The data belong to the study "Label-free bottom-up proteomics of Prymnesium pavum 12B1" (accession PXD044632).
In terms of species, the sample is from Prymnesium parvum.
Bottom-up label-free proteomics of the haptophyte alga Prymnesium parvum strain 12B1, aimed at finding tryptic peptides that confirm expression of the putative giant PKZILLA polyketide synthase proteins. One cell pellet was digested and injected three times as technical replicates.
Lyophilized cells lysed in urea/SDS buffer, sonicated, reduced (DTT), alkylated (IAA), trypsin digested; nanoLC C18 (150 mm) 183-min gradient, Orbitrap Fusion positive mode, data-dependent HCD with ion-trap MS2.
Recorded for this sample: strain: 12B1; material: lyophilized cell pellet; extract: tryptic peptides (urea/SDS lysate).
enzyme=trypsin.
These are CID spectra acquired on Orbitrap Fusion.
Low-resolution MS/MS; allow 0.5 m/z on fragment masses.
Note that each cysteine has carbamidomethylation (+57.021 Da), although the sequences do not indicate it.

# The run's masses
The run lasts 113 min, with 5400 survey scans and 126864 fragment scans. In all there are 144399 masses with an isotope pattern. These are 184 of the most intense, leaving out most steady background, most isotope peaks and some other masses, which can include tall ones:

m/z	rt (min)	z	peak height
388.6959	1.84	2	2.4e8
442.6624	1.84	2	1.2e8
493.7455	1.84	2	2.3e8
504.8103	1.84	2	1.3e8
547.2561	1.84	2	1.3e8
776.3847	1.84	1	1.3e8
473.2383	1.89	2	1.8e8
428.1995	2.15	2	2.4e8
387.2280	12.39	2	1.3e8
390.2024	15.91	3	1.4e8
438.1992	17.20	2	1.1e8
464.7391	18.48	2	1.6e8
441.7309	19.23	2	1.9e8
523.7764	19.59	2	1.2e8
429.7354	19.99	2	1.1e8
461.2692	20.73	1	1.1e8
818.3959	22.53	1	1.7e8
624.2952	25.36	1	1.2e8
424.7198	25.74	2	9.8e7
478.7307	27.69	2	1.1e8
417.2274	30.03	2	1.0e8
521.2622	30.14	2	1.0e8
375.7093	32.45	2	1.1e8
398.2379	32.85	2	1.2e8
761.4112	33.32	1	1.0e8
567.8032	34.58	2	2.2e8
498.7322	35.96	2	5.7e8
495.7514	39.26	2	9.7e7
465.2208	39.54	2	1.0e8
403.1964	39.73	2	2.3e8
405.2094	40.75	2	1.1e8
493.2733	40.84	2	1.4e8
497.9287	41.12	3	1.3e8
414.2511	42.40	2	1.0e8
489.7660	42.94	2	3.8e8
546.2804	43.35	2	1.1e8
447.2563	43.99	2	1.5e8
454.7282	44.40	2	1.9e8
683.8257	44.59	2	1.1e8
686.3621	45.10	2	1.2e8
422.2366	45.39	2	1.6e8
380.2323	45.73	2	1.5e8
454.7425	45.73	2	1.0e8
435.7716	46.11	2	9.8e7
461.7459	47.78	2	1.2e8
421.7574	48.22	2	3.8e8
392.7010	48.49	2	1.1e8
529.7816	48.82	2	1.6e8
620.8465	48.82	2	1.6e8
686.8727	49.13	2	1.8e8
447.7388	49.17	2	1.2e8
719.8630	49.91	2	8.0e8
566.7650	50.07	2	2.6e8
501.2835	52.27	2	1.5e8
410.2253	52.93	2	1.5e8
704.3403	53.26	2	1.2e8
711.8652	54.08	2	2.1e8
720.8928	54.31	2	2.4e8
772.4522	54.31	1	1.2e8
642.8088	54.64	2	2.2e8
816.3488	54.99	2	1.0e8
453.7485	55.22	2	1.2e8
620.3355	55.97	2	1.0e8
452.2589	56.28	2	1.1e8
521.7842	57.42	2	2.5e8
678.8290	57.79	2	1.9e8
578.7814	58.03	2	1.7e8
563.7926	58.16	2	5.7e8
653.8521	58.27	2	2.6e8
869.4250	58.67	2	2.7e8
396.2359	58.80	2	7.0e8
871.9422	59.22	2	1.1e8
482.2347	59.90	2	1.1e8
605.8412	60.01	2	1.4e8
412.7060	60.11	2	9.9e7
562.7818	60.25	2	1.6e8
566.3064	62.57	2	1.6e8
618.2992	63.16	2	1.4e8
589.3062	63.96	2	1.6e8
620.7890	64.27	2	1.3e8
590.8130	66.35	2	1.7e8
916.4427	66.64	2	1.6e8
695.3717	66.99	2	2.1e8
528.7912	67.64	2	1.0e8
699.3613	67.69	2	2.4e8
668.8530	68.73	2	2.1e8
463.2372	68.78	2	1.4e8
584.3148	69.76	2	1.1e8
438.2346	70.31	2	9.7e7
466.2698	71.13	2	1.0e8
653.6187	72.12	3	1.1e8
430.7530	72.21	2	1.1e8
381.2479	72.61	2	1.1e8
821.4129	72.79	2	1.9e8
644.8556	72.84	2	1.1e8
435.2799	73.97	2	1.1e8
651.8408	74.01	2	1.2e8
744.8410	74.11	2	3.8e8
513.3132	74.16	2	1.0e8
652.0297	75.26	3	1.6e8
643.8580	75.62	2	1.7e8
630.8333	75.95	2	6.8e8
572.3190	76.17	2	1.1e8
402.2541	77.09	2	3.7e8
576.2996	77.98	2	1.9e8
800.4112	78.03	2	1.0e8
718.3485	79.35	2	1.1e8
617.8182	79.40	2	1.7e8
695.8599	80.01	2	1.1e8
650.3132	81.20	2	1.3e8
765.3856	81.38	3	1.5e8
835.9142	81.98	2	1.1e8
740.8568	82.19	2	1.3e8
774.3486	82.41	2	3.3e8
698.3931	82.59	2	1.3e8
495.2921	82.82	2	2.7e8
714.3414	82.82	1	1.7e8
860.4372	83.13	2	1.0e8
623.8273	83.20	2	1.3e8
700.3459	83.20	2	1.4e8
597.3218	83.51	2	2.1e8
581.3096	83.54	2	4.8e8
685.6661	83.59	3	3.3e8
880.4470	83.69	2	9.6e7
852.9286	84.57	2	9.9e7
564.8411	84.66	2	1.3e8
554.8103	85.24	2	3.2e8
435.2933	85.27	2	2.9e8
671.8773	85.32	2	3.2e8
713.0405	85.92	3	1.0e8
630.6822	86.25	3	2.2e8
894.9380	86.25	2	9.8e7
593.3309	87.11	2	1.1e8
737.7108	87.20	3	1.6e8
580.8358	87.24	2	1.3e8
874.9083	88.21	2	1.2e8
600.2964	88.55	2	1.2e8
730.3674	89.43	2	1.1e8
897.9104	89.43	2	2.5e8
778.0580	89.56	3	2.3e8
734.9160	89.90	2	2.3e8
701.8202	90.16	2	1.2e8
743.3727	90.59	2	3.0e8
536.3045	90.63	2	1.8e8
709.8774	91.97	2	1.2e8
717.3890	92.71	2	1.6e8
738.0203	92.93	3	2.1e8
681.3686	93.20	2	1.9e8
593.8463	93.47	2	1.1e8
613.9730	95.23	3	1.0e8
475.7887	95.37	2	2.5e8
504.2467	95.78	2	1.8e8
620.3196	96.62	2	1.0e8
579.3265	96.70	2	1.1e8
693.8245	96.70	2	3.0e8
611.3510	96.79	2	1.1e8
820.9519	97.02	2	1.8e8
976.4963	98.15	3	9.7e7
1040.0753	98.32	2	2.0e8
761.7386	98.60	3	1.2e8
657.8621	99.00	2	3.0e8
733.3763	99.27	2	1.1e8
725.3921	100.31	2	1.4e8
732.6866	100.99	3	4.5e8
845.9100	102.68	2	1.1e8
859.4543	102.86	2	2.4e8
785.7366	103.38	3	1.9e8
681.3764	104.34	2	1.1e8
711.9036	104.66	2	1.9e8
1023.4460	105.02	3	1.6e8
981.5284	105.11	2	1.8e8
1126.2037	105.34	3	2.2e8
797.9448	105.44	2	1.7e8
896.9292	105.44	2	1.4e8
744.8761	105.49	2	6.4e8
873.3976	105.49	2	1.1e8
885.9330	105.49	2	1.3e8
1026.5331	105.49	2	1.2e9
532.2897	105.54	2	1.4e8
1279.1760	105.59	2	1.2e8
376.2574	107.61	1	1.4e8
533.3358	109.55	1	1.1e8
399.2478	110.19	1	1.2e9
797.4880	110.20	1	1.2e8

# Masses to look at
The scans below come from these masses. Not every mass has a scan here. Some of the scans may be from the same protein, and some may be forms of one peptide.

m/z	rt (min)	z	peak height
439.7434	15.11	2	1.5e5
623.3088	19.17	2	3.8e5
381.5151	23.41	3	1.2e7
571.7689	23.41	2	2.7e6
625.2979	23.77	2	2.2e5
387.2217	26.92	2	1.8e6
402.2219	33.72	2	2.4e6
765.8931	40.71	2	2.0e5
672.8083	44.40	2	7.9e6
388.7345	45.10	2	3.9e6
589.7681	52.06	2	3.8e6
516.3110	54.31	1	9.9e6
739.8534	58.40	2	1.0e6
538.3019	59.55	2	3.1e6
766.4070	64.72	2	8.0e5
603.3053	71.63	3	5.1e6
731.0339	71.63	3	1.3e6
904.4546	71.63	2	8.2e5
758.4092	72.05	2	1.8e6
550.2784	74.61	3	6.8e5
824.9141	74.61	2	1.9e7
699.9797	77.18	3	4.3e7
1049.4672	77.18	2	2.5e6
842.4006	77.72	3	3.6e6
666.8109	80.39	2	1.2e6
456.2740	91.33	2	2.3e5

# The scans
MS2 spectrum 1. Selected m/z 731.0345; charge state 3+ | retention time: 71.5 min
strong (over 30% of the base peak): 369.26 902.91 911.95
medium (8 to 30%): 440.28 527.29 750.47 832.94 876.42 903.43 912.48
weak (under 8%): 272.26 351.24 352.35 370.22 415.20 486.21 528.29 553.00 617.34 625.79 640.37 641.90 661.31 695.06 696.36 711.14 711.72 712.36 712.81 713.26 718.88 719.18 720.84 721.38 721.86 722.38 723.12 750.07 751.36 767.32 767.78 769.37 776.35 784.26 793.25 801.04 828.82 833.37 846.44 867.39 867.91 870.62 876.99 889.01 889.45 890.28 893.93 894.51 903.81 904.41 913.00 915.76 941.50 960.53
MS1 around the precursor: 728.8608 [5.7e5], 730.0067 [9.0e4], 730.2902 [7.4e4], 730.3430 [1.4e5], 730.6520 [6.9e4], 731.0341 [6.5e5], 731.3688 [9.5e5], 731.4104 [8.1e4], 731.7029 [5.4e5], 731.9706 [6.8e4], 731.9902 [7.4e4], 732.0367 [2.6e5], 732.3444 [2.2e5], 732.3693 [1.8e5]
Fragment annotation: [(272.26, "y2 +PR"), (369.26, "y3 +P"), (440.28, "y4 +A"), (527.29, "y5 +S"), (640.37, "y6 +L"), (769.37, "y7 +E"), (870.62, "y8 +T"), (941.50, "y9 +A"), (721.38, "y14++"), (750.47, "b7"), (661.31, "b13++"), (776.35, "b15++ +TE"), (832.94, "b16++ +L"), (876.42, "b17++ +S"), (911.95, "b18++ +A"), (351.24, "y3-H2O"), (902.91, "b18-H2O++"), (370.22, "y3 M+1"), (528.29, "y5 M+1"), (751.36, "b7 M+1")]
Best hit: HALVDDVPSSTQATELSAPPR
How sure: 0.99

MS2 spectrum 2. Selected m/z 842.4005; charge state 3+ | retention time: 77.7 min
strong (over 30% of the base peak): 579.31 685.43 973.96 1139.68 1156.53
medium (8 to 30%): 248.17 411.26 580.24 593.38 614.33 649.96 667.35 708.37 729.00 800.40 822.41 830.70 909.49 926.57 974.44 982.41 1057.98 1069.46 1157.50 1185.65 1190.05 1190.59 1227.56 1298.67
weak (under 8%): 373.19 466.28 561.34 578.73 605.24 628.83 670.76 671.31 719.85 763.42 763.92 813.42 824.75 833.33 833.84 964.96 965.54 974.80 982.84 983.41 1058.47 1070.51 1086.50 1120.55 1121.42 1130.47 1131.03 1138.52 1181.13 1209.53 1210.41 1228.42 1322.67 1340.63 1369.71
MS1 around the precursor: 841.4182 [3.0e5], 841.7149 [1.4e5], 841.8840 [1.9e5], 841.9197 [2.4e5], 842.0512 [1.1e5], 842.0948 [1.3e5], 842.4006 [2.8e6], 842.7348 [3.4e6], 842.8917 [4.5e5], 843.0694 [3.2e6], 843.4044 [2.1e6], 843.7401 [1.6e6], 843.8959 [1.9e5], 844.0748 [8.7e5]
Fragment annotation: [(248.17, "y2 +TK"), (411.26, "y3 +Y"), (579.31, "y5 +PA"), (708.37, "y6 +E"), (822.41, "y7 +N"), (982.41, "y8 +C"), (1069.46, "y9 +S"), (1156.53, "y10 +S"), (578.73, "y10++"), (1227.56, "y11 +A"), (1340.63, "y12 +L"), (670.76, "y12++"), (800.40, "y14++ +CV"), (813.42, "b8"), (926.57, "b9 +L"), (1086.50, "b10 +C"), (1185.65, "b11 +V"), (593.38, "b11++"), (1298.67, "b12 +L"), (649.96, "b12++"), (1369.71, "b13 +A"), (729.00, "b14++ +S"), (973.96, "b18++"), (1057.98, "b20++ +PA"), (1139.68, "b21++ +Y"), (1190.05, "b22++ +T"), (561.34, "y5-H2O"), (1138.52, "y10-H2O"), (1209.53, "y11-H2O"), (605.24, "y11-H2O++"), (1322.67, "y12-H2O"), (667.35, "b7-H2O"), (763.42, "b15-H2O++"), (964.96, "b18-H2O++"), (1181.13, "b22-H2O++"), (614.33, "b6 or y11++"), (685.43, "b13++ or b7"), (909.49, "b17++ or b9-NH3"), (580.24, "y5 M+1"), (1070.51, "y9 M+1"), (1157.50, "y10 M+1"), (1210.41, "y11-H2O M+1"), (1228.42, "y11 M+1")]
Best hit: ALDKGEAQLCVLASSCNEPAYTK
How sure: 0.99

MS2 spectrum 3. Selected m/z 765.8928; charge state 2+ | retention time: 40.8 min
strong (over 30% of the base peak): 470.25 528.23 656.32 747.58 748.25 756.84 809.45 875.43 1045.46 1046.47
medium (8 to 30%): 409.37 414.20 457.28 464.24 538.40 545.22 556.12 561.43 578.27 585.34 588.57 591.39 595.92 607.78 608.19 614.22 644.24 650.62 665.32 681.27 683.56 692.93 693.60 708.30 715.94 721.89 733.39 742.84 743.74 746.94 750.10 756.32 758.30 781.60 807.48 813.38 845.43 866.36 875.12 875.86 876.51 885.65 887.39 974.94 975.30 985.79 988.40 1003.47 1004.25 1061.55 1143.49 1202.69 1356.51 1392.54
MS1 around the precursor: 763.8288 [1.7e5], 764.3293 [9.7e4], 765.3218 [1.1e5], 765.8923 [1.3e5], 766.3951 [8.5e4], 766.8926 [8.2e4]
Fragment annotation: [(578.27, "y6"), (665.32, "y7 +S"), (875.43, "y9 +PL"), (1003.47, "y10 +Q"), (1202.69, "y12 +QA"), (457.28, "b4"), (528.23, "b5 +A"), (656.32, "b6 +Q"), (866.36, "b8 +PL"), (1356.51, "b14"), (756.84, "precursor-H2O++")]
Best hit: SLQQAQPLSSSSAAR
How sure: 0.99

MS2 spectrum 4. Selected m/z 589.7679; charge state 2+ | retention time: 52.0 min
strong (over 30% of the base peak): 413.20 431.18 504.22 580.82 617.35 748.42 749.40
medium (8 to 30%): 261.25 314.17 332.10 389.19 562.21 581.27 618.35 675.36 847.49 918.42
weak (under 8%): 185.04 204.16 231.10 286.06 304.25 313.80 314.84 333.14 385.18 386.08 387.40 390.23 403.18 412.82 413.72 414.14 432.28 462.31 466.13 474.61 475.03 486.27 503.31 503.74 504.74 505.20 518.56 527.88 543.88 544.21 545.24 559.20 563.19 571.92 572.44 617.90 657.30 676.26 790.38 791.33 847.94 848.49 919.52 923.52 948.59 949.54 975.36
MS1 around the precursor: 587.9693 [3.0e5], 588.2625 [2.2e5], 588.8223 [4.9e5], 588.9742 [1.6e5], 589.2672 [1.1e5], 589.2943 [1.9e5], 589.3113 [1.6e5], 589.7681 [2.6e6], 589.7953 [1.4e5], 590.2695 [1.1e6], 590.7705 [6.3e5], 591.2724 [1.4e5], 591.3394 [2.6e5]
Fragment annotation: [(204.16, "y2 +GK"), (261.25, "y3 +G"), (389.19, "y5 +GA"), (504.22, "y6 +D"), (617.35, "y7 +L"), (748.42, "y8 +M"), (847.49, "y9 +V"), (948.59, "y10 +T"), (231.10, "b2 +DD"), (332.10, "b3 +T"), (431.18, "b4 +V"), (562.21, "b5 +M"), (675.36, "b6 +L"), (790.38, "b7 +D"), (918.42, "b9 +GA"), (975.36, "b10 +G"), (486.27, "y6-H2O"), (413.20, "b4-H2O"), (544.21, "b5-H2O"), (657.30, "b6-H2O"), (304.25, "a3"), (403.18, "a4"), (314.17, "b3-H2O or y4-H2O"), (580.82, "precursor-H2O++"), (390.23, "y5 M+1"), (432.28, "b4 M+1"), (563.19, "b5 M+1"), (676.26, "b6 M+1"), (749.40, "y8 M+1"), (791.33, "b7 M+1"), (919.52, "b9 M+1"), (949.54, "y10 M+1")]
Best hit: DDTVMLDGAGGK
How sure: 0.99

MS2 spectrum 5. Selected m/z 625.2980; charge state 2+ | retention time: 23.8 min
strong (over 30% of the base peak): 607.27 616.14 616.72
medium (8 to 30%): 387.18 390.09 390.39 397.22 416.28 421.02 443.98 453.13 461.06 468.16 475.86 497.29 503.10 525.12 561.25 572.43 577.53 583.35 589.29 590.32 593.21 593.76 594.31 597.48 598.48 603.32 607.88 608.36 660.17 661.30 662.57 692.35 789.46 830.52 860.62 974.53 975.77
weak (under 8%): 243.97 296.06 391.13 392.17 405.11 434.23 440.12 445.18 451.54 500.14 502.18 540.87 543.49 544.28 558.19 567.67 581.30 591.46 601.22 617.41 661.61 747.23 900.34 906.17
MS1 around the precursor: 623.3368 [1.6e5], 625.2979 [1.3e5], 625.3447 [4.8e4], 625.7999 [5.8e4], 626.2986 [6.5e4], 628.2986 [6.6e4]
Fragment annotation: [(503.10, "y4"), (590.32, "y5 +S"), (661.30, "y6 +A"), (789.46, "y7 +Q"), (974.53, "y9 +NA"), (461.06, "b5"), (589.29, "b6 +Q"), (660.17, "b7 +A"), (747.23, "b8 +S"), (390.09, "b4 or y3"), (561.25, "y10++ or a6"), (860.62, "y8 or b9"), (616.72, "precursor-H2O++"), (591.46, "y5 M+1")]
Best hit: GAM[+15.9949]NAQASLSQR
How sure: 0.99

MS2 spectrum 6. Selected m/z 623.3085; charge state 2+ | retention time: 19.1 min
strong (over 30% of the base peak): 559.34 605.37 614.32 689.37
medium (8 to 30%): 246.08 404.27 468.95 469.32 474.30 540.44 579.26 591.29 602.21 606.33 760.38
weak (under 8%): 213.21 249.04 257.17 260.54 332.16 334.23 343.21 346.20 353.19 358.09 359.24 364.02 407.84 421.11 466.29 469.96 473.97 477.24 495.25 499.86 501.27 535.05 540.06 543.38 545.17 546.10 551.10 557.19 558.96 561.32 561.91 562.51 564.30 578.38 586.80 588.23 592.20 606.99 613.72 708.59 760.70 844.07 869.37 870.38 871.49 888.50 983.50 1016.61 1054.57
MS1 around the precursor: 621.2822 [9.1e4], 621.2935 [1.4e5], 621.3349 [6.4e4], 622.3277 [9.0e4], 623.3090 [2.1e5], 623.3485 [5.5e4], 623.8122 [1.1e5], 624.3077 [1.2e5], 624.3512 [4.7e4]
Fragment annotation: [(246.08, "y2 +AR"), (359.24, "y3 +L"), (474.30, "y4 +D"), (602.21, "y5 +Q"), (689.37, "y6 +S"), (760.38, "y7 +A"), (888.50, "y8 +Q"), (1016.61, "y9 +Q"), (559.34, "y10++ +T"), (358.09, "b3 +QTQ"), (557.19, "b5 +QA"), (213.21, "b2-NH3"), (469.32, "b4-NH3"), (540.44, "b5-NH3"), (869.37, "b8-H2O"), (983.50, "b9-NH3"), (1054.57, "b10-NH3"), (614.32, "precursor-H2O++")]
Best hit: QTQQASQDLAR
How sure: 0.99

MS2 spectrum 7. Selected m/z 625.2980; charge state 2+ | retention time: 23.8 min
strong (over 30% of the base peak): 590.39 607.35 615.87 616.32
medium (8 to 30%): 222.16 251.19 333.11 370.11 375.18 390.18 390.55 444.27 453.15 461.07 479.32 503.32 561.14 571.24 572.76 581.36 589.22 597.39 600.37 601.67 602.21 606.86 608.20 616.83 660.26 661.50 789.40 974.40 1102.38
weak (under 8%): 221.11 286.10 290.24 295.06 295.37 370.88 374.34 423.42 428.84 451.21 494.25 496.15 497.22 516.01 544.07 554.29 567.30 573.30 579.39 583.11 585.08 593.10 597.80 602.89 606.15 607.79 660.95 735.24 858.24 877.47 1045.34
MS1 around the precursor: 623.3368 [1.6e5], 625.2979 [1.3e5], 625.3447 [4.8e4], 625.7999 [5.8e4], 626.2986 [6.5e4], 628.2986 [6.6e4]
Same precursor as scan 5 and at about the same time. Recurring here: scan 5's b5, b6, b7, y4, y5, y6, y7 and y9.
Fragment annotation: [(503.32, "y4"), (590.39, "y5 +S"), (661.50, "y6 +A"), (789.40, "y7 +Q"), (974.40, "y9 +NA"), (461.07, "b5"), (589.22, "b6 +Q"), (660.26, "b7 +A"), (286.10, "y2-NH3"), (573.30, "y5-NH3"), (444.27, "b5-NH3"), (571.24, "b6-H2O"), (390.18, "y3 or b4"), (561.14, "y10++ or a6"), (616.32, "precursor-H2O++")]
Best hit: GAM[+15.9949]NAQASLSQR
How sure: 0.99

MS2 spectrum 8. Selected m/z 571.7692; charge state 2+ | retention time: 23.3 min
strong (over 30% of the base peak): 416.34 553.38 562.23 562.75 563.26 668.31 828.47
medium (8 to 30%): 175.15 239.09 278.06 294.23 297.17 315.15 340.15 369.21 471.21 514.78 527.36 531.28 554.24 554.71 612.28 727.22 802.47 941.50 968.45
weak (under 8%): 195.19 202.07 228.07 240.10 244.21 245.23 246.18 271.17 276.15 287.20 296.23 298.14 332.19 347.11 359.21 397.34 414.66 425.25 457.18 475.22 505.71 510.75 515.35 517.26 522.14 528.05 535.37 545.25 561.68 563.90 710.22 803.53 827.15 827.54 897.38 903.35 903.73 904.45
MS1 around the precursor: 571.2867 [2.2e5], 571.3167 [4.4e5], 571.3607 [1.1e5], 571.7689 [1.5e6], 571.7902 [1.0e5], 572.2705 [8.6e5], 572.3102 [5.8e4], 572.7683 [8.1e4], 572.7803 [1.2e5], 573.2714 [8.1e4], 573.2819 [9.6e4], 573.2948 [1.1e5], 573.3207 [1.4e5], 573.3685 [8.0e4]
Fragment annotation: [(175.15, "y1 +R"), (246.18, "y2 +A"), (359.21, "y3 +L"), (416.34, "y4 +G"), (531.28, "y5 +D"), (668.31, "y6 +H"), (828.47, "y7 +C"), (941.50, "y8 +L"), (471.21, "y8++"), (514.78, "y9++ +S"), (202.07, "b2 +NS"), (315.15, "b3 +L"), (475.22, "b4 +C"), (612.28, "b5 +H"), (727.22, "b6 +D"), (897.38, "b8 +GL"), (968.45, "b9 +A"), (297.17, "b3-H2O"), (457.18, "b4-H2O"), (710.22, "b6-NH3"), (287.20, "a3"), (563.26, "precursor-H2O++")]
Best hit: NSLCHDGLAR
How sure: 0.99

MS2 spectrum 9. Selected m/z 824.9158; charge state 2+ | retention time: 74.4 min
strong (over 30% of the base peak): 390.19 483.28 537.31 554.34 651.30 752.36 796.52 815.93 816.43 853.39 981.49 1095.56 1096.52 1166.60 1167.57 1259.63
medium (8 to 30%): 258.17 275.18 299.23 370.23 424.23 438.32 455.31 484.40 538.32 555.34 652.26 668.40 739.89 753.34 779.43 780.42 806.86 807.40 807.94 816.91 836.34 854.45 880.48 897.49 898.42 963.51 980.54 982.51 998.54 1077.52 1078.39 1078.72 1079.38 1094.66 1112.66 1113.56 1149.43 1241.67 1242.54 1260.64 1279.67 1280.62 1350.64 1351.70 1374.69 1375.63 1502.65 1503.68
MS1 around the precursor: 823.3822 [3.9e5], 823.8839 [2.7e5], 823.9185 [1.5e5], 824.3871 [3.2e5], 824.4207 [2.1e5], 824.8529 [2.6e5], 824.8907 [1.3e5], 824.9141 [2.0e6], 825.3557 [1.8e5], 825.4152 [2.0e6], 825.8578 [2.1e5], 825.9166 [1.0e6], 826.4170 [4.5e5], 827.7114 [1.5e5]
Fragment annotation: [(275.18, "y2 +QK"), (390.19, "y3 +D"), (537.31, "y4 +F"), (651.30, "y5 +N"), (752.36, "y6 +T"), (853.39, "y7 +T"), (981.49, "y8 +Q"), (1095.56, "y9 +N"), (1166.60, "y10 +A"), (1279.67, "y11 +L"), (1350.64, "y12 +A"), (739.89, "y13++ +Q"), (299.23, "b3 +GLQ"), (370.23, "b4 +A"), (483.28, "b5 +L"), (554.34, "b6 +A"), (668.40, "b7 +N"), (897.49, "b9 +QT"), (998.54, "b10 +T"), (1112.66, "b11 +N"), (1259.63, "b12 +F"), (1374.69, "b13 +D"), (1502.65, "b14 +Q"), (258.17, "y2-NH3"), (836.34, "y7-NH3"), (963.51, "y8-H2O"), (1077.52, "y9-H2O"), (779.43, "b8-NH3"), (880.48, "b9-NH3"), (980.54, "b10-H2O"), (1094.66, "b11-H2O"), (1241.67, "b12-H2O"), (1242.54, "b12-NH3"), (455.31, "a5"), (796.52, "b8 or y14++"), (815.93, "precursor-H2O++"), (484.40, "b5 M+1"), (538.32, "y4 M+1"), (555.34, "b6 M+1"), (652.26, "y5 M+1"), (753.34, "y6 M+1"), (780.42, "b8-NH3 M+1"), (854.45, "y7 M+1"), (898.42, "b9 M+1"), (982.51, "y8 M+1"), (1096.52, "y9 M+1"), (1113.56, "b11 M+1"), (1167.57, "y10 M+1"), (1260.64, "b12 M+1"), (1280.62, "y11 M+1"), (1351.70, "y12 M+1"), (1375.63, "b13 M+1"), (1503.68, "b14 M+1")]
Best hit: GLQALANQTTNFDQK
How sure: 0.99

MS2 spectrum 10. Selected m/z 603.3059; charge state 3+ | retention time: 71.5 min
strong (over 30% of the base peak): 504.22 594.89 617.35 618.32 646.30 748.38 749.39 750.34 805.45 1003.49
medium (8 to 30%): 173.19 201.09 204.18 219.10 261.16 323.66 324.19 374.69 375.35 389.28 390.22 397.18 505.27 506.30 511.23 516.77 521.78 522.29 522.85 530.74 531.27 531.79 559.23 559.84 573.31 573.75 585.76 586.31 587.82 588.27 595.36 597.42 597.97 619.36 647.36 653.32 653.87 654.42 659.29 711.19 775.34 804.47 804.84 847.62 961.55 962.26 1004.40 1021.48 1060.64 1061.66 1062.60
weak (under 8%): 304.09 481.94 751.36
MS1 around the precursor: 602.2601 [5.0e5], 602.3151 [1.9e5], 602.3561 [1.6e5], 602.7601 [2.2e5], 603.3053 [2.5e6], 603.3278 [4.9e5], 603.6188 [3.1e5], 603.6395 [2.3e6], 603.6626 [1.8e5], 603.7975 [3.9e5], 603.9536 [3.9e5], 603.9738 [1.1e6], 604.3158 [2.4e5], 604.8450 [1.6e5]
Against scan 4, the neutral mass is about 629.37 Da heavier. The peaks in common include scan 4's y2, y3, y5, y6, y7 and y8. Shifted by that mass: that scan's b3 to 961.55 (b9 here), b4 to 1060.64 (b10 here).
Fragment annotation: [(204.18, "y2 +GK"), (261.16, "y3 +G"), (389.28, "y5 +GA"), (504.22, "y6 +D"), (617.35, "y7 +L"), (748.38, "y8 +M"), (374.69, "y8++"), (653.87, "y13++"), (804.47, "y16++ +TIS"), (201.09, "b2 +SI"), (961.55, "b9"), (1060.64, "b10 +V"), (521.78, "b10-H2O++"), (173.19, "a2"), (597.42, "precursor-H2O+++"), (505.27, "y6 M+1")]
Best hit: SITISKDDTVMLDGAGGK
How sure: 0.99

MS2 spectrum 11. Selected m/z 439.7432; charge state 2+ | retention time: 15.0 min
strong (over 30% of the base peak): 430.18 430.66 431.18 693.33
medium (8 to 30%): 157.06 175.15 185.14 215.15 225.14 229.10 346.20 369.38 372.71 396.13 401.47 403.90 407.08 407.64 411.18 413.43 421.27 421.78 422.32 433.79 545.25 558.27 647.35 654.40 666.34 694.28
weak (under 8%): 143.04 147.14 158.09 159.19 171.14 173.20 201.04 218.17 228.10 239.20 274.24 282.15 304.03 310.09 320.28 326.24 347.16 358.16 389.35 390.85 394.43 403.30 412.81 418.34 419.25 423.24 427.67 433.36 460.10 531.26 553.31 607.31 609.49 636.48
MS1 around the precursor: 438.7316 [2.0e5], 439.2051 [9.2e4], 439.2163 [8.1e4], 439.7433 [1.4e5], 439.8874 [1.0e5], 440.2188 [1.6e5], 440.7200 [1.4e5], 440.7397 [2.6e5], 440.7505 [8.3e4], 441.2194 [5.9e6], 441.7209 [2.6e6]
Fragment annotation: [(175.15, "y1 +R"), (369.38, "y3 +PP"), (553.31, "y5 +LA"), (654.40, "y6 +T"), (225.14, "b2 +SH"), (326.24, "b3 +T"), (607.31, "b6 +LAP"), (157.06, "y1-H2O"), (636.48, "y6-H2O"), (421.27, "b4-H2O"), (430.66, "precursor-H2O++")]
Best hit: SHTLAPPR
How sure: 0.75

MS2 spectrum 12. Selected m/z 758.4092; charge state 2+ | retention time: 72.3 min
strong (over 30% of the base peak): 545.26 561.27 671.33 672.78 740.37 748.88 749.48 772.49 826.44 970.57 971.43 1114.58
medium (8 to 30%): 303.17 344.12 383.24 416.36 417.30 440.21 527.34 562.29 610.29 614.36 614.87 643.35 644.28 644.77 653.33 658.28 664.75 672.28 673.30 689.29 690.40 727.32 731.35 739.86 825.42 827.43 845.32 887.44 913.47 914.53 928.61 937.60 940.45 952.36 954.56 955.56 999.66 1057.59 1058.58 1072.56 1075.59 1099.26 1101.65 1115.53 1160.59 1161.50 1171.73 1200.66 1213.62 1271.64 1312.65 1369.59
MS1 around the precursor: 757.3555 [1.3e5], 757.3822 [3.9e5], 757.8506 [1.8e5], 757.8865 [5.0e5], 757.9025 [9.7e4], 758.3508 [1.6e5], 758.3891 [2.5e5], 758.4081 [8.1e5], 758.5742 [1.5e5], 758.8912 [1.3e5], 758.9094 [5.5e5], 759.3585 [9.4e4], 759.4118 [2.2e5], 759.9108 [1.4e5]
Fragment annotation: [(303.17, "y3 +VGK"), (416.36, "y4 +I"), (643.35, "y7 +GAV"), (772.49, "y8 +E"), (928.61, "y10 +GV"), (999.66, "y11 +A"), (1200.66, "y13 +SN"), (1271.64, "y14 +A"), (1213.62, "b13"), (1312.65, "b14 +V"), (1369.59, "b15 +G"), (727.32, "b8-NH3"), (913.47, "b10-NH3"), (749.48, "precursor-H2O++"), (914.53, "b10-NH3 M+1")]
Best hit: MIASNAGVEGAVIVGK
How sure: 0.99

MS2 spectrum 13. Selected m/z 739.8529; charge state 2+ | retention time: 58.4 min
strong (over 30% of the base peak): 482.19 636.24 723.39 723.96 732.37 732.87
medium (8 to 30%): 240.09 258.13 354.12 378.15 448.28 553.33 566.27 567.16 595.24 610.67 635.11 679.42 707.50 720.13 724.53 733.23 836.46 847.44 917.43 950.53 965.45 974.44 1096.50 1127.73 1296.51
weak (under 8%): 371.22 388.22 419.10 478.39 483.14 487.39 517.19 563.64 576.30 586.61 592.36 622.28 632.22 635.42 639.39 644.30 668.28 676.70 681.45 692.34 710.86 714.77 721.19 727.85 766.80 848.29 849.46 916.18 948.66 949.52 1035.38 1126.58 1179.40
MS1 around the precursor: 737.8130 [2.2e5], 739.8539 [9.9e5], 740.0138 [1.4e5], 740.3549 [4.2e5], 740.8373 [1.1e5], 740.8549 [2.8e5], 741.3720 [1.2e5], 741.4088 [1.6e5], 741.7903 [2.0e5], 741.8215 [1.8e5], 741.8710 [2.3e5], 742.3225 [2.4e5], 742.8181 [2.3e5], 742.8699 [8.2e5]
Fragment annotation: nothing assigned
Best hit: no reliable match

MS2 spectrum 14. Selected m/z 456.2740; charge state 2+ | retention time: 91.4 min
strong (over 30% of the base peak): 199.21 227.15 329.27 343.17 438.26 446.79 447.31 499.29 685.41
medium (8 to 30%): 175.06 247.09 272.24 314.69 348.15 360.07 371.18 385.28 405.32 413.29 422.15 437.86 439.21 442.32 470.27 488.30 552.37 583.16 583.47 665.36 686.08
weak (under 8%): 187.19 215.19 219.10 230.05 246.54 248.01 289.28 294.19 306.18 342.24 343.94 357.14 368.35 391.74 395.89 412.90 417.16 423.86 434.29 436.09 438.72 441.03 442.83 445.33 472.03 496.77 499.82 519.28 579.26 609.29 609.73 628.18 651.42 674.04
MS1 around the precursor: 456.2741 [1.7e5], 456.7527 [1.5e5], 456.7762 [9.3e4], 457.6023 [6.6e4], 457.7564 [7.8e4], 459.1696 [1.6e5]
Fragment annotation: [(175.06, "y1 +R"), (329.27, "y3 +PG"), (442.32, "y4 +I"), (499.29, "y5 +G"), (685.41, "y6 +W"), (343.17, "y6++"), (227.15, "b2 +LL"), (413.29, "b3 +W"), (470.27, "b4 +G"), (583.47, "b5 +I"), (215.19, "y2-NH3"), (199.21, "a2"), (385.28, "a3"), (447.31, "precursor-H2O++")]
Best hit: LLWGIPGR
How sure: 0.99

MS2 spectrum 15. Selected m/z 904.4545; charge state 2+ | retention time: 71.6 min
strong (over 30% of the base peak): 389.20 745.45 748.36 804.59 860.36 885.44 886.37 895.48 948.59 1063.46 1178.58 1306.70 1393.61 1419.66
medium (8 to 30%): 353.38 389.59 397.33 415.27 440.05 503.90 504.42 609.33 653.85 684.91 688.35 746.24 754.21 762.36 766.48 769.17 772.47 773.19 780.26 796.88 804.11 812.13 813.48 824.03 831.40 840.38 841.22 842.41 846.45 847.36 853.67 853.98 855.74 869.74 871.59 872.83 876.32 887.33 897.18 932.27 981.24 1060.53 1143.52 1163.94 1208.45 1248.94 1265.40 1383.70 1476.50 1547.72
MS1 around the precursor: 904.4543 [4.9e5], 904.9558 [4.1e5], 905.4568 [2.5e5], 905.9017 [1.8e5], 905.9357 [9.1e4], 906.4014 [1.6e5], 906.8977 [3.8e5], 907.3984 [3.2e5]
Same neutral mass as scan 10, at another charge and at about the same time. Shared peaks include that scan's b10, y5, y8, y13++ and y16++.
Fragment annotation: [(389.20, "y5"), (748.36, "y8 +MLD"), (847.36, "y9 +V"), (948.59, "y10 +T"), (1063.46, "y11 +D"), (1178.58, "y12 +D"), (1306.70, "y13 +K"), (653.85, "y13++"), (1393.61, "y14 +S"), (804.59, "y16++ +TI"), (415.27, "b4"), (745.45, "b7 +SKD"), (860.36, "b8 +D"), (1060.53, "b10 +TV"), (1419.66, "b13 +MLD"), (1547.72, "b15 +GA"), (831.40, "b17++ +GG"), (842.41, "b8-H2O"), (895.48, "precursor-H2O++")]
Best hit: SITISKDDTVMLDGAGGK
How sure: 0.99

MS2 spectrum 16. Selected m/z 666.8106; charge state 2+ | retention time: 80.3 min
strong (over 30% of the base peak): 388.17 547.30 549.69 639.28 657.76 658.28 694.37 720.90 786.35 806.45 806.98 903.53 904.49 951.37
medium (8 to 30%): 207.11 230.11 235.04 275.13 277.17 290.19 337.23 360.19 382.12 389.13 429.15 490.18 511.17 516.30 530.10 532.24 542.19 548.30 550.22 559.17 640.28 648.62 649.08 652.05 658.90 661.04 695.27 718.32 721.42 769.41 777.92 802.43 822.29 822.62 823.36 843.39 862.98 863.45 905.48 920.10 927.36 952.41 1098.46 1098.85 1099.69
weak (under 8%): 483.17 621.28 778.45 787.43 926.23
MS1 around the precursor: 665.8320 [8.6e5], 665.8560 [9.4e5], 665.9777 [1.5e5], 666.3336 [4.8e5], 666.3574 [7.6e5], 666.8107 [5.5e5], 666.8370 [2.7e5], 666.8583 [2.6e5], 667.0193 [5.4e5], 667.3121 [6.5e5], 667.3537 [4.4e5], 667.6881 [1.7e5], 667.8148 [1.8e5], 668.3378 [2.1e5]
Fragment annotation: [(290.19, "y2 +DR"), (490.18, "y4 +TV"), (547.30, "y5 +G"), (694.37, "y6 +F"), (822.29, "y7 +Q"), (951.37, "y8 +E"), (1098.46, "y9 +F"), (549.69, "y9++"), (235.04, "b2 +AY"), (382.12, "b3 +F"), (511.17, "b4 +E"), (639.28, "b5 +Q"), (786.35, "b6 +F"), (843.39, "b7 +G"), (621.28, "b5-H2O"), (769.41, "b6-NH3"), (926.23, "b8-H2O"), (927.36, "b8-NH3"), (207.11, "a2"), (483.17, "a4"), (657.76, "precursor-H2O++"), (548.30, "y5 M+1"), (640.28, "b5 M+1"), (695.27, "y6 M+1"), (787.43, "b6 M+1"), (952.41, "y8 M+1")]
Best hit: AYFEQFGTVDR
How sure: 0.99

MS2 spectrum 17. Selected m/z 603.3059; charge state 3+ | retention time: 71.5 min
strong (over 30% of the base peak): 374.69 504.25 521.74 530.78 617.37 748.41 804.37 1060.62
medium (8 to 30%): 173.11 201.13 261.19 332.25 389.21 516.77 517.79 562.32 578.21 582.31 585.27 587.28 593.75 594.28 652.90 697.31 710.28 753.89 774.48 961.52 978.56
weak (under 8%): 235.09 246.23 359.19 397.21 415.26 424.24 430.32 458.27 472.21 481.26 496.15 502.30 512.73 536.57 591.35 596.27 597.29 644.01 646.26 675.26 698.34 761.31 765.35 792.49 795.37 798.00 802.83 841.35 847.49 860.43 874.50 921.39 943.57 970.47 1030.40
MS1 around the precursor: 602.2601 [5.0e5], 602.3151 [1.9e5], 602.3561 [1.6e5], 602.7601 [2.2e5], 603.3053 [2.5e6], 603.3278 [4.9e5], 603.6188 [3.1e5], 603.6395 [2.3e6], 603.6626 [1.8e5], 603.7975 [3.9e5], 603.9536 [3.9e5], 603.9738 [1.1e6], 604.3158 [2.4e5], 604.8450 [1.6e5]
The same precursor as scan 10 and at about the same time. The peaks in common include that scan's b10, y3, y5, y6, y7, y8, y8++ and y16++.
Fragment annotation: [(261.19, "y3 +GGK"), (332.25, "y4 +A"), (389.21, "y5 +G"), (504.25, "y6 +D"), (617.37, "y7 +L"), (748.41, "y8 +M"), (374.69, "y8++"), (847.49, "y9 +V"), (424.24, "y9++"), (697.31, "y14++"), (753.89, "y15++ +I"), (804.37, "y16++ +T"), (201.13, "b2 +SI"), (415.26, "b4 +TI"), (502.30, "b5 +S"), (860.43, "b8 +KDD"), (961.52, "b9 +T"), (481.26, "b9++"), (1060.62, "b10 +V"), (530.78, "b10++"), (596.27, "b11++ +M"), (652.90, "b12++ +L"), (710.28, "b13++ +D"), (774.48, "b15++ +GA"), (397.21, "b4-H2O"), (943.57, "b9-H2O"), (521.74, "b10-H2O++"), (587.28, "b11-H2O++"), (173.11, "a2")]
Best hit: SITISKDDTVMLDGAGGK
How sure: 0.99

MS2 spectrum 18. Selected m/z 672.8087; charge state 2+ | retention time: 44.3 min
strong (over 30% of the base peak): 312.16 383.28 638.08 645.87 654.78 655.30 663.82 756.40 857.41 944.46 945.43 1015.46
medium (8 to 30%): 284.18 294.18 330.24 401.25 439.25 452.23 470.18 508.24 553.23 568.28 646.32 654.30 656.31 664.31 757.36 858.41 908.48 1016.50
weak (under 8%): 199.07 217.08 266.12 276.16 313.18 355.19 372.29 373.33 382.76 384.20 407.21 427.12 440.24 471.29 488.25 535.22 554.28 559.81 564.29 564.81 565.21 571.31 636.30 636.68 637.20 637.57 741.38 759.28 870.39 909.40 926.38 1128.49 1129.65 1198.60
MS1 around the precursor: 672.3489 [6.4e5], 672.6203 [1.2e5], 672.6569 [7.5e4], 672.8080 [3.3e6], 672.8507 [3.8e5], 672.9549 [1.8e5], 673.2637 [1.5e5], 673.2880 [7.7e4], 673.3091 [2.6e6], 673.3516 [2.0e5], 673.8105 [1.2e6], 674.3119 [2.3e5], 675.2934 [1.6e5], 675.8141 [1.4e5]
Fragment annotation: [(276.16, "y2 +EK"), (439.25, "y3 +Y"), (568.28, "y4 +E"), (655.30, "y5 +S"), (756.40, "y6 +T"), (857.41, "y7 +T"), (944.46, "y8 +S"), (1015.46, "y9 +A"), (508.24, "y9++"), (1128.49, "y10 +I"), (564.81, "y10++"), (217.08, "b2 +ES"), (330.24, "b3 +I"), (401.25, "b4 +A"), (488.25, "b5 +S"), (926.38, "y8-H2O"), (199.07, "b2-H2O"), (312.16, "b3-H2O"), (383.28, "b4-H2O"), (470.18, "b5-H2O"), (571.31, "b6-H2O"), (759.28, "b8-H2O"), (663.82, "precursor-H2O++"), (440.24, "y3 M+1"), (471.29, "b5-H2O M+1"), (656.31, "y5 M+1"), (757.36, "y6 M+1"), (858.41, "y7 M+1"), (945.43, "y8 M+1"), (1016.50, "y9 M+1")]
Best hit: ESIASTTSEYEK
How sure: 0.99

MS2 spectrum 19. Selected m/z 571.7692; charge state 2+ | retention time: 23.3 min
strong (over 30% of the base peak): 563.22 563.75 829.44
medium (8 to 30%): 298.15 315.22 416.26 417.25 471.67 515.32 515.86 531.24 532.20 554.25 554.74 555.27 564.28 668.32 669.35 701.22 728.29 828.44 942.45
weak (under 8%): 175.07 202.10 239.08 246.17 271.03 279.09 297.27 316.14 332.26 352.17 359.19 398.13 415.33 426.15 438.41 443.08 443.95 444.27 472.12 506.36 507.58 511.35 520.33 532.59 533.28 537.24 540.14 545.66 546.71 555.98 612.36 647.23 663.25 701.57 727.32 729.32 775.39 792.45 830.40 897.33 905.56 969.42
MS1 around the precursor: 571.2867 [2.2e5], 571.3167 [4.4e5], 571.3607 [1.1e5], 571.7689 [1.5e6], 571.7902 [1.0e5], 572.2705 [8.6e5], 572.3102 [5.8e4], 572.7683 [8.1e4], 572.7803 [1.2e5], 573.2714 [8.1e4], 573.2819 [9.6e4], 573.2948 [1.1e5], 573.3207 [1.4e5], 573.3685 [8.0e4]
Same precursor as scan 8 and at about the same time. The peaks in common include scan 8's y1, y2, y3, y4, y5, y6, y7 and y8++.
Fragment annotation: [(175.07, "y1 +R"), (246.17, "y2 +A"), (359.19, "y3 +L"), (416.26, "y4 +G"), (531.24, "y5 +D"), (668.32, "y6 +H"), (828.44, "y7 +C"), (471.67, "y8++ +L"), (202.10, "b2 +NS"), (315.22, "b3 +L"), (612.36, "b5 +CH"), (727.32, "b6 +D"), (897.33, "b8 +GL"), (297.27, "b3-H2O"), (298.15, "b3-NH3"), (563.22, "precursor-H2O++"), (563.75, "precursor-NH3++"), (532.20, "y5 M+1")]
Best hit: NSLCHDGLAR
How sure: 0.99

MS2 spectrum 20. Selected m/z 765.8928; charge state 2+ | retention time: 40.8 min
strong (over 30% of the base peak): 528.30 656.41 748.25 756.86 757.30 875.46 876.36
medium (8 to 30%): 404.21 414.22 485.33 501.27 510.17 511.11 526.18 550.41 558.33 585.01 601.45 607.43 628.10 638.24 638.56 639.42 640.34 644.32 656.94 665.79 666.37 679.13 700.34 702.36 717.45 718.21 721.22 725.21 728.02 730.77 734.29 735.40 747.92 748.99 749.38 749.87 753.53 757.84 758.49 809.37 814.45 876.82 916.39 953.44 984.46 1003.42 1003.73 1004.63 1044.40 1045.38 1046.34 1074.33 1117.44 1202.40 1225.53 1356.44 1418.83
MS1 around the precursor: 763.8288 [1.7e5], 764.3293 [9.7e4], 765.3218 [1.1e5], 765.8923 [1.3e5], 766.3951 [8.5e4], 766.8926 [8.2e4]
Same precursor as scan 3 and at about the same time. Shared peaks include scan 3's b5, b6, y9 and y10.
Fragment annotation: [(404.21, "y4"), (875.46, "y9"), (1003.42, "y10 +Q"), (528.30, "b5"), (656.41, "b6 +Q"), (753.53, "b7 +P"), (953.44, "b9 +LS"), (510.17, "b5-H2O"), (638.24, "b6-H2O"), (757.30, "precursor-H2O++"), (876.36, "y9 M+1")]
Best hit: SLQQAQPLSSSSAAR
How sure: 0.99

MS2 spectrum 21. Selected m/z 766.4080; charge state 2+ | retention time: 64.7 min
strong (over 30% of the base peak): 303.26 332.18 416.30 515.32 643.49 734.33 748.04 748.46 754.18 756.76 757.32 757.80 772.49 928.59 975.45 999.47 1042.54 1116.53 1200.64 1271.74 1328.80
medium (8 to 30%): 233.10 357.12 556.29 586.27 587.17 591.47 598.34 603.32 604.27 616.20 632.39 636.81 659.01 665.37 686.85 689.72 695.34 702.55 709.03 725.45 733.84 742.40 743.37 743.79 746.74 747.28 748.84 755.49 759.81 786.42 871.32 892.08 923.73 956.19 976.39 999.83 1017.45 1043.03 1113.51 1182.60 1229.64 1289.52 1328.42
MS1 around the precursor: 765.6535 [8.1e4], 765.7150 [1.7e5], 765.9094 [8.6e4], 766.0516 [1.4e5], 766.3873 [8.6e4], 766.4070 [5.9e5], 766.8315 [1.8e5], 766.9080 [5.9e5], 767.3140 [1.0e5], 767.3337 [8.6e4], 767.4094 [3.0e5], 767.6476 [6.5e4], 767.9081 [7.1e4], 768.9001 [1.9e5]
Relative to scan 12, this peptide measures about 16.00 Da heavier. Shared peaks include scan 12's y3, y4, y7, y8, y10, y13 and y14. Shifted by that mass: scan 12's b13 to 1229.64, b14 to 1328.80.
Fragment annotation: [(303.26, "y3 +VGK"), (416.30, "y4 +I"), (515.32, "y5 +V"), (643.49, "y7 +GA"), (772.49, "y8 +E"), (928.59, "y10 +GV"), (1113.51, "y12 +NA"), (1200.64, "y13 +S"), (1271.74, "y14 +A"), (332.18, "b3 +M[+15.9949]IA"), (604.27, "b6 +SNA"), (1017.45, "b11"), (1116.53, "b12 +V"), (1229.64, "b13 +I"), (1328.80, "b14 +V"), (755.49, "y8-NH3"), (586.27, "b6-H2O"), (742.40, "b8-H2O"), (871.32, "b9-H2O"), (233.10, "a2"), (999.47, "y11 or b11-H2O"), (757.32, "precursor-H2O++")]
Best hit: M[+15.9949]IASNAGVEGAVIVGK
How sure: 0.99

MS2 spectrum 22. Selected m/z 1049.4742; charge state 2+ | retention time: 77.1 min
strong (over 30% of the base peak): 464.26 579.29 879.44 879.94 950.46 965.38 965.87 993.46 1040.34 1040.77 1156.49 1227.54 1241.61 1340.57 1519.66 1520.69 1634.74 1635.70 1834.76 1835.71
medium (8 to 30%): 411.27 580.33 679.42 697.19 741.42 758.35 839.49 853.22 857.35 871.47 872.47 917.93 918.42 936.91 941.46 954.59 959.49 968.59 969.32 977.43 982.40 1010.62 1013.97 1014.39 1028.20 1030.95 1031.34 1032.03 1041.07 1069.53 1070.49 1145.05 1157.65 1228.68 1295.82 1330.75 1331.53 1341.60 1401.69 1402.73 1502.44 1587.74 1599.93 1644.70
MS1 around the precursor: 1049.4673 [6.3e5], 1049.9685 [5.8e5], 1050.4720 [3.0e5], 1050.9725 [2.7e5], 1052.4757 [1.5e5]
Relative to scan 2, the neutral mass is about 427.25 Da lighter. Shared peaks include scan 2's y3, y5, y8, y9, y10, y11 and y12. Shifted by that mass: scan 2's b11 to 758.35 (b7 here), b12 to 871.47 (b8 here).
Fragment annotation: [(411.27, "y3 +YTK"), (579.29, "y5 +PA"), (982.40, "y8 +CNE"), (1069.53, "y9 +S"), (1156.49, "y10 +S"), (1227.54, "y11 +A"), (1340.57, "y12 +L"), (758.35, "b7"), (871.47, "b8 +L"), (1519.66, "b14"), (464.26, "y4-H2O"), (965.38, "y8-NH3"), (741.42, "b7-NH3"), (1040.77, "precursor-H2O++"), (580.33, "y5 M+1"), (1070.49, "y9 M+1"), (1157.65, "y10 M+1"), (1228.68, "y11 M+1"), (1341.60, "y12 M+1"), (1520.69, "b14 M+1")]
Best hit: GEAQLCVLASSCNEPAYTK
How sure: 0.99

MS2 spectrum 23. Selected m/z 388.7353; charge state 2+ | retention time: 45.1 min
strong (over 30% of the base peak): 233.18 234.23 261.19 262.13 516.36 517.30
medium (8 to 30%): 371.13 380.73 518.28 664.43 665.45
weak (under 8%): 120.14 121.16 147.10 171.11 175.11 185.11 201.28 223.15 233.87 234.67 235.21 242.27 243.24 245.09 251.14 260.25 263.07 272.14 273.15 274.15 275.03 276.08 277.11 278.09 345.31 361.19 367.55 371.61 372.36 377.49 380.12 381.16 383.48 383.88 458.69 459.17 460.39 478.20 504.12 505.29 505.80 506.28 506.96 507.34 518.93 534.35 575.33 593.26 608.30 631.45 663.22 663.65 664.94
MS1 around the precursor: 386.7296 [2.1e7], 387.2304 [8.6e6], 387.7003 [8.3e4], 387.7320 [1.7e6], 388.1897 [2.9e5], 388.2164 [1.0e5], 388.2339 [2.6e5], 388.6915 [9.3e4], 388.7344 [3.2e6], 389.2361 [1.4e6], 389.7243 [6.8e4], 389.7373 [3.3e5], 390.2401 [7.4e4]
Fragment annotation: nothing assigned
Best hit: no reliable match

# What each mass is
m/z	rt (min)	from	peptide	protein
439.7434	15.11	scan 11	SHTLAPPR (uncertain)	Magnesium transporter (A0AB34JGS3), if the peptide is right
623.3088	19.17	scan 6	QTQQASQDLAR	Smr domain-containing protein (A0AB34IDY6)
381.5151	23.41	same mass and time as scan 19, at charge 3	NSLCHDGLAR	40S ribosomal protein S12 (A0AB34J5X5)
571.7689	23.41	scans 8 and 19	NSLCHDGLAR	40S ribosomal protein S12 (A0AB34J5X5)
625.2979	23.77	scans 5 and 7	GAM[+15.9949]NAQASLSQR	Magnesium transporter (A0AB34JGS3)
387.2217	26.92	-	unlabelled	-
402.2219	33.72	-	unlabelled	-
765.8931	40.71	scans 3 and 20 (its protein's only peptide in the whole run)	SLQQAQPLSSSSAAR	Uncharacterized protein (A0AB34JK41) (rests on one peptide)
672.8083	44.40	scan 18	ESIASTTSEYEK	Uncharacterized protein (A0AB34JW33)
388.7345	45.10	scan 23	unlabelled	-
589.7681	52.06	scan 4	DDTVMLDGAGGK	Uncharacterized protein (A0AB34JW33)
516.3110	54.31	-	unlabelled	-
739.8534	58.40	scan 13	unlabelled	-
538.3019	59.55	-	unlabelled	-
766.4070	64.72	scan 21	M[+15.9949]IASNAGVEGAVIVGK	Uncharacterized protein (A0AB34JW33)
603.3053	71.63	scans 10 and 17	SITISKDDTVMLDGAGGK	Uncharacterized protein (A0AB34JW33)
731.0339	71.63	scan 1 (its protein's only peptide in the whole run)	HALVDDVPSSTQATELSAPPR	Aquaporin (A0AB34IG33) (rests on one peptide)
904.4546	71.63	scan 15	SITISKDDTVMLDGAGGK	Uncharacterized protein (A0AB34JW33)
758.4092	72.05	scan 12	MIASNAGVEGAVIVGK	Uncharacterized protein (A0AB34JW33)
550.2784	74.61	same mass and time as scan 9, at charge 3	GLQALANQTTNFDQK	Uncharacterized protein (A0AB34JW33)
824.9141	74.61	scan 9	GLQALANQTTNFDQK	Uncharacterized protein (A0AB34JW33)
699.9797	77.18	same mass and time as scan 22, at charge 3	GEAQLCVLASSCNEPAYTK	40S ribosomal protein S12 (A0AB34J5X5)
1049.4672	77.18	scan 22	GEAQLCVLASSCNEPAYTK	40S ribosomal protein S12 (A0AB34J5X5)
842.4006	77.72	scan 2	ALDKGEAQLCVLASSCNEPAYTK	40S ribosomal protein S12 (A0AB34J5X5)
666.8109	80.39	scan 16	AYFEQFGTVDR	RRM domain-containing protein (A0AB34JPF0)
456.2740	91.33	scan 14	LLWGIPGR	Smr domain-containing protein (A0AB34IDY6)

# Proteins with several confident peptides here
- Scans 2, 8, 19 and 22: 3 peptides of 40S ribosomal protein S12 (AB1Y20_003893, A0AB34J5X5). These scans cover residues 35-44 and 52-74 of its 142 residues.
- Scans 4, 9, 10, 12, 15, 17, 18 and 21: 5 peptides of Uncharacterized protein (AB1Y20_020733, A0AB34JW33). These scans cover residues 344-361, 373-384, 447-461 and 477-492 of its 572 residues.
- Scans 6 and 14: 2 peptides of Smr domain-containing protein (AB1Y20_014612, A0AB34IDY6). These scans cover residues 595-602 and 724-734 of its 930 residues.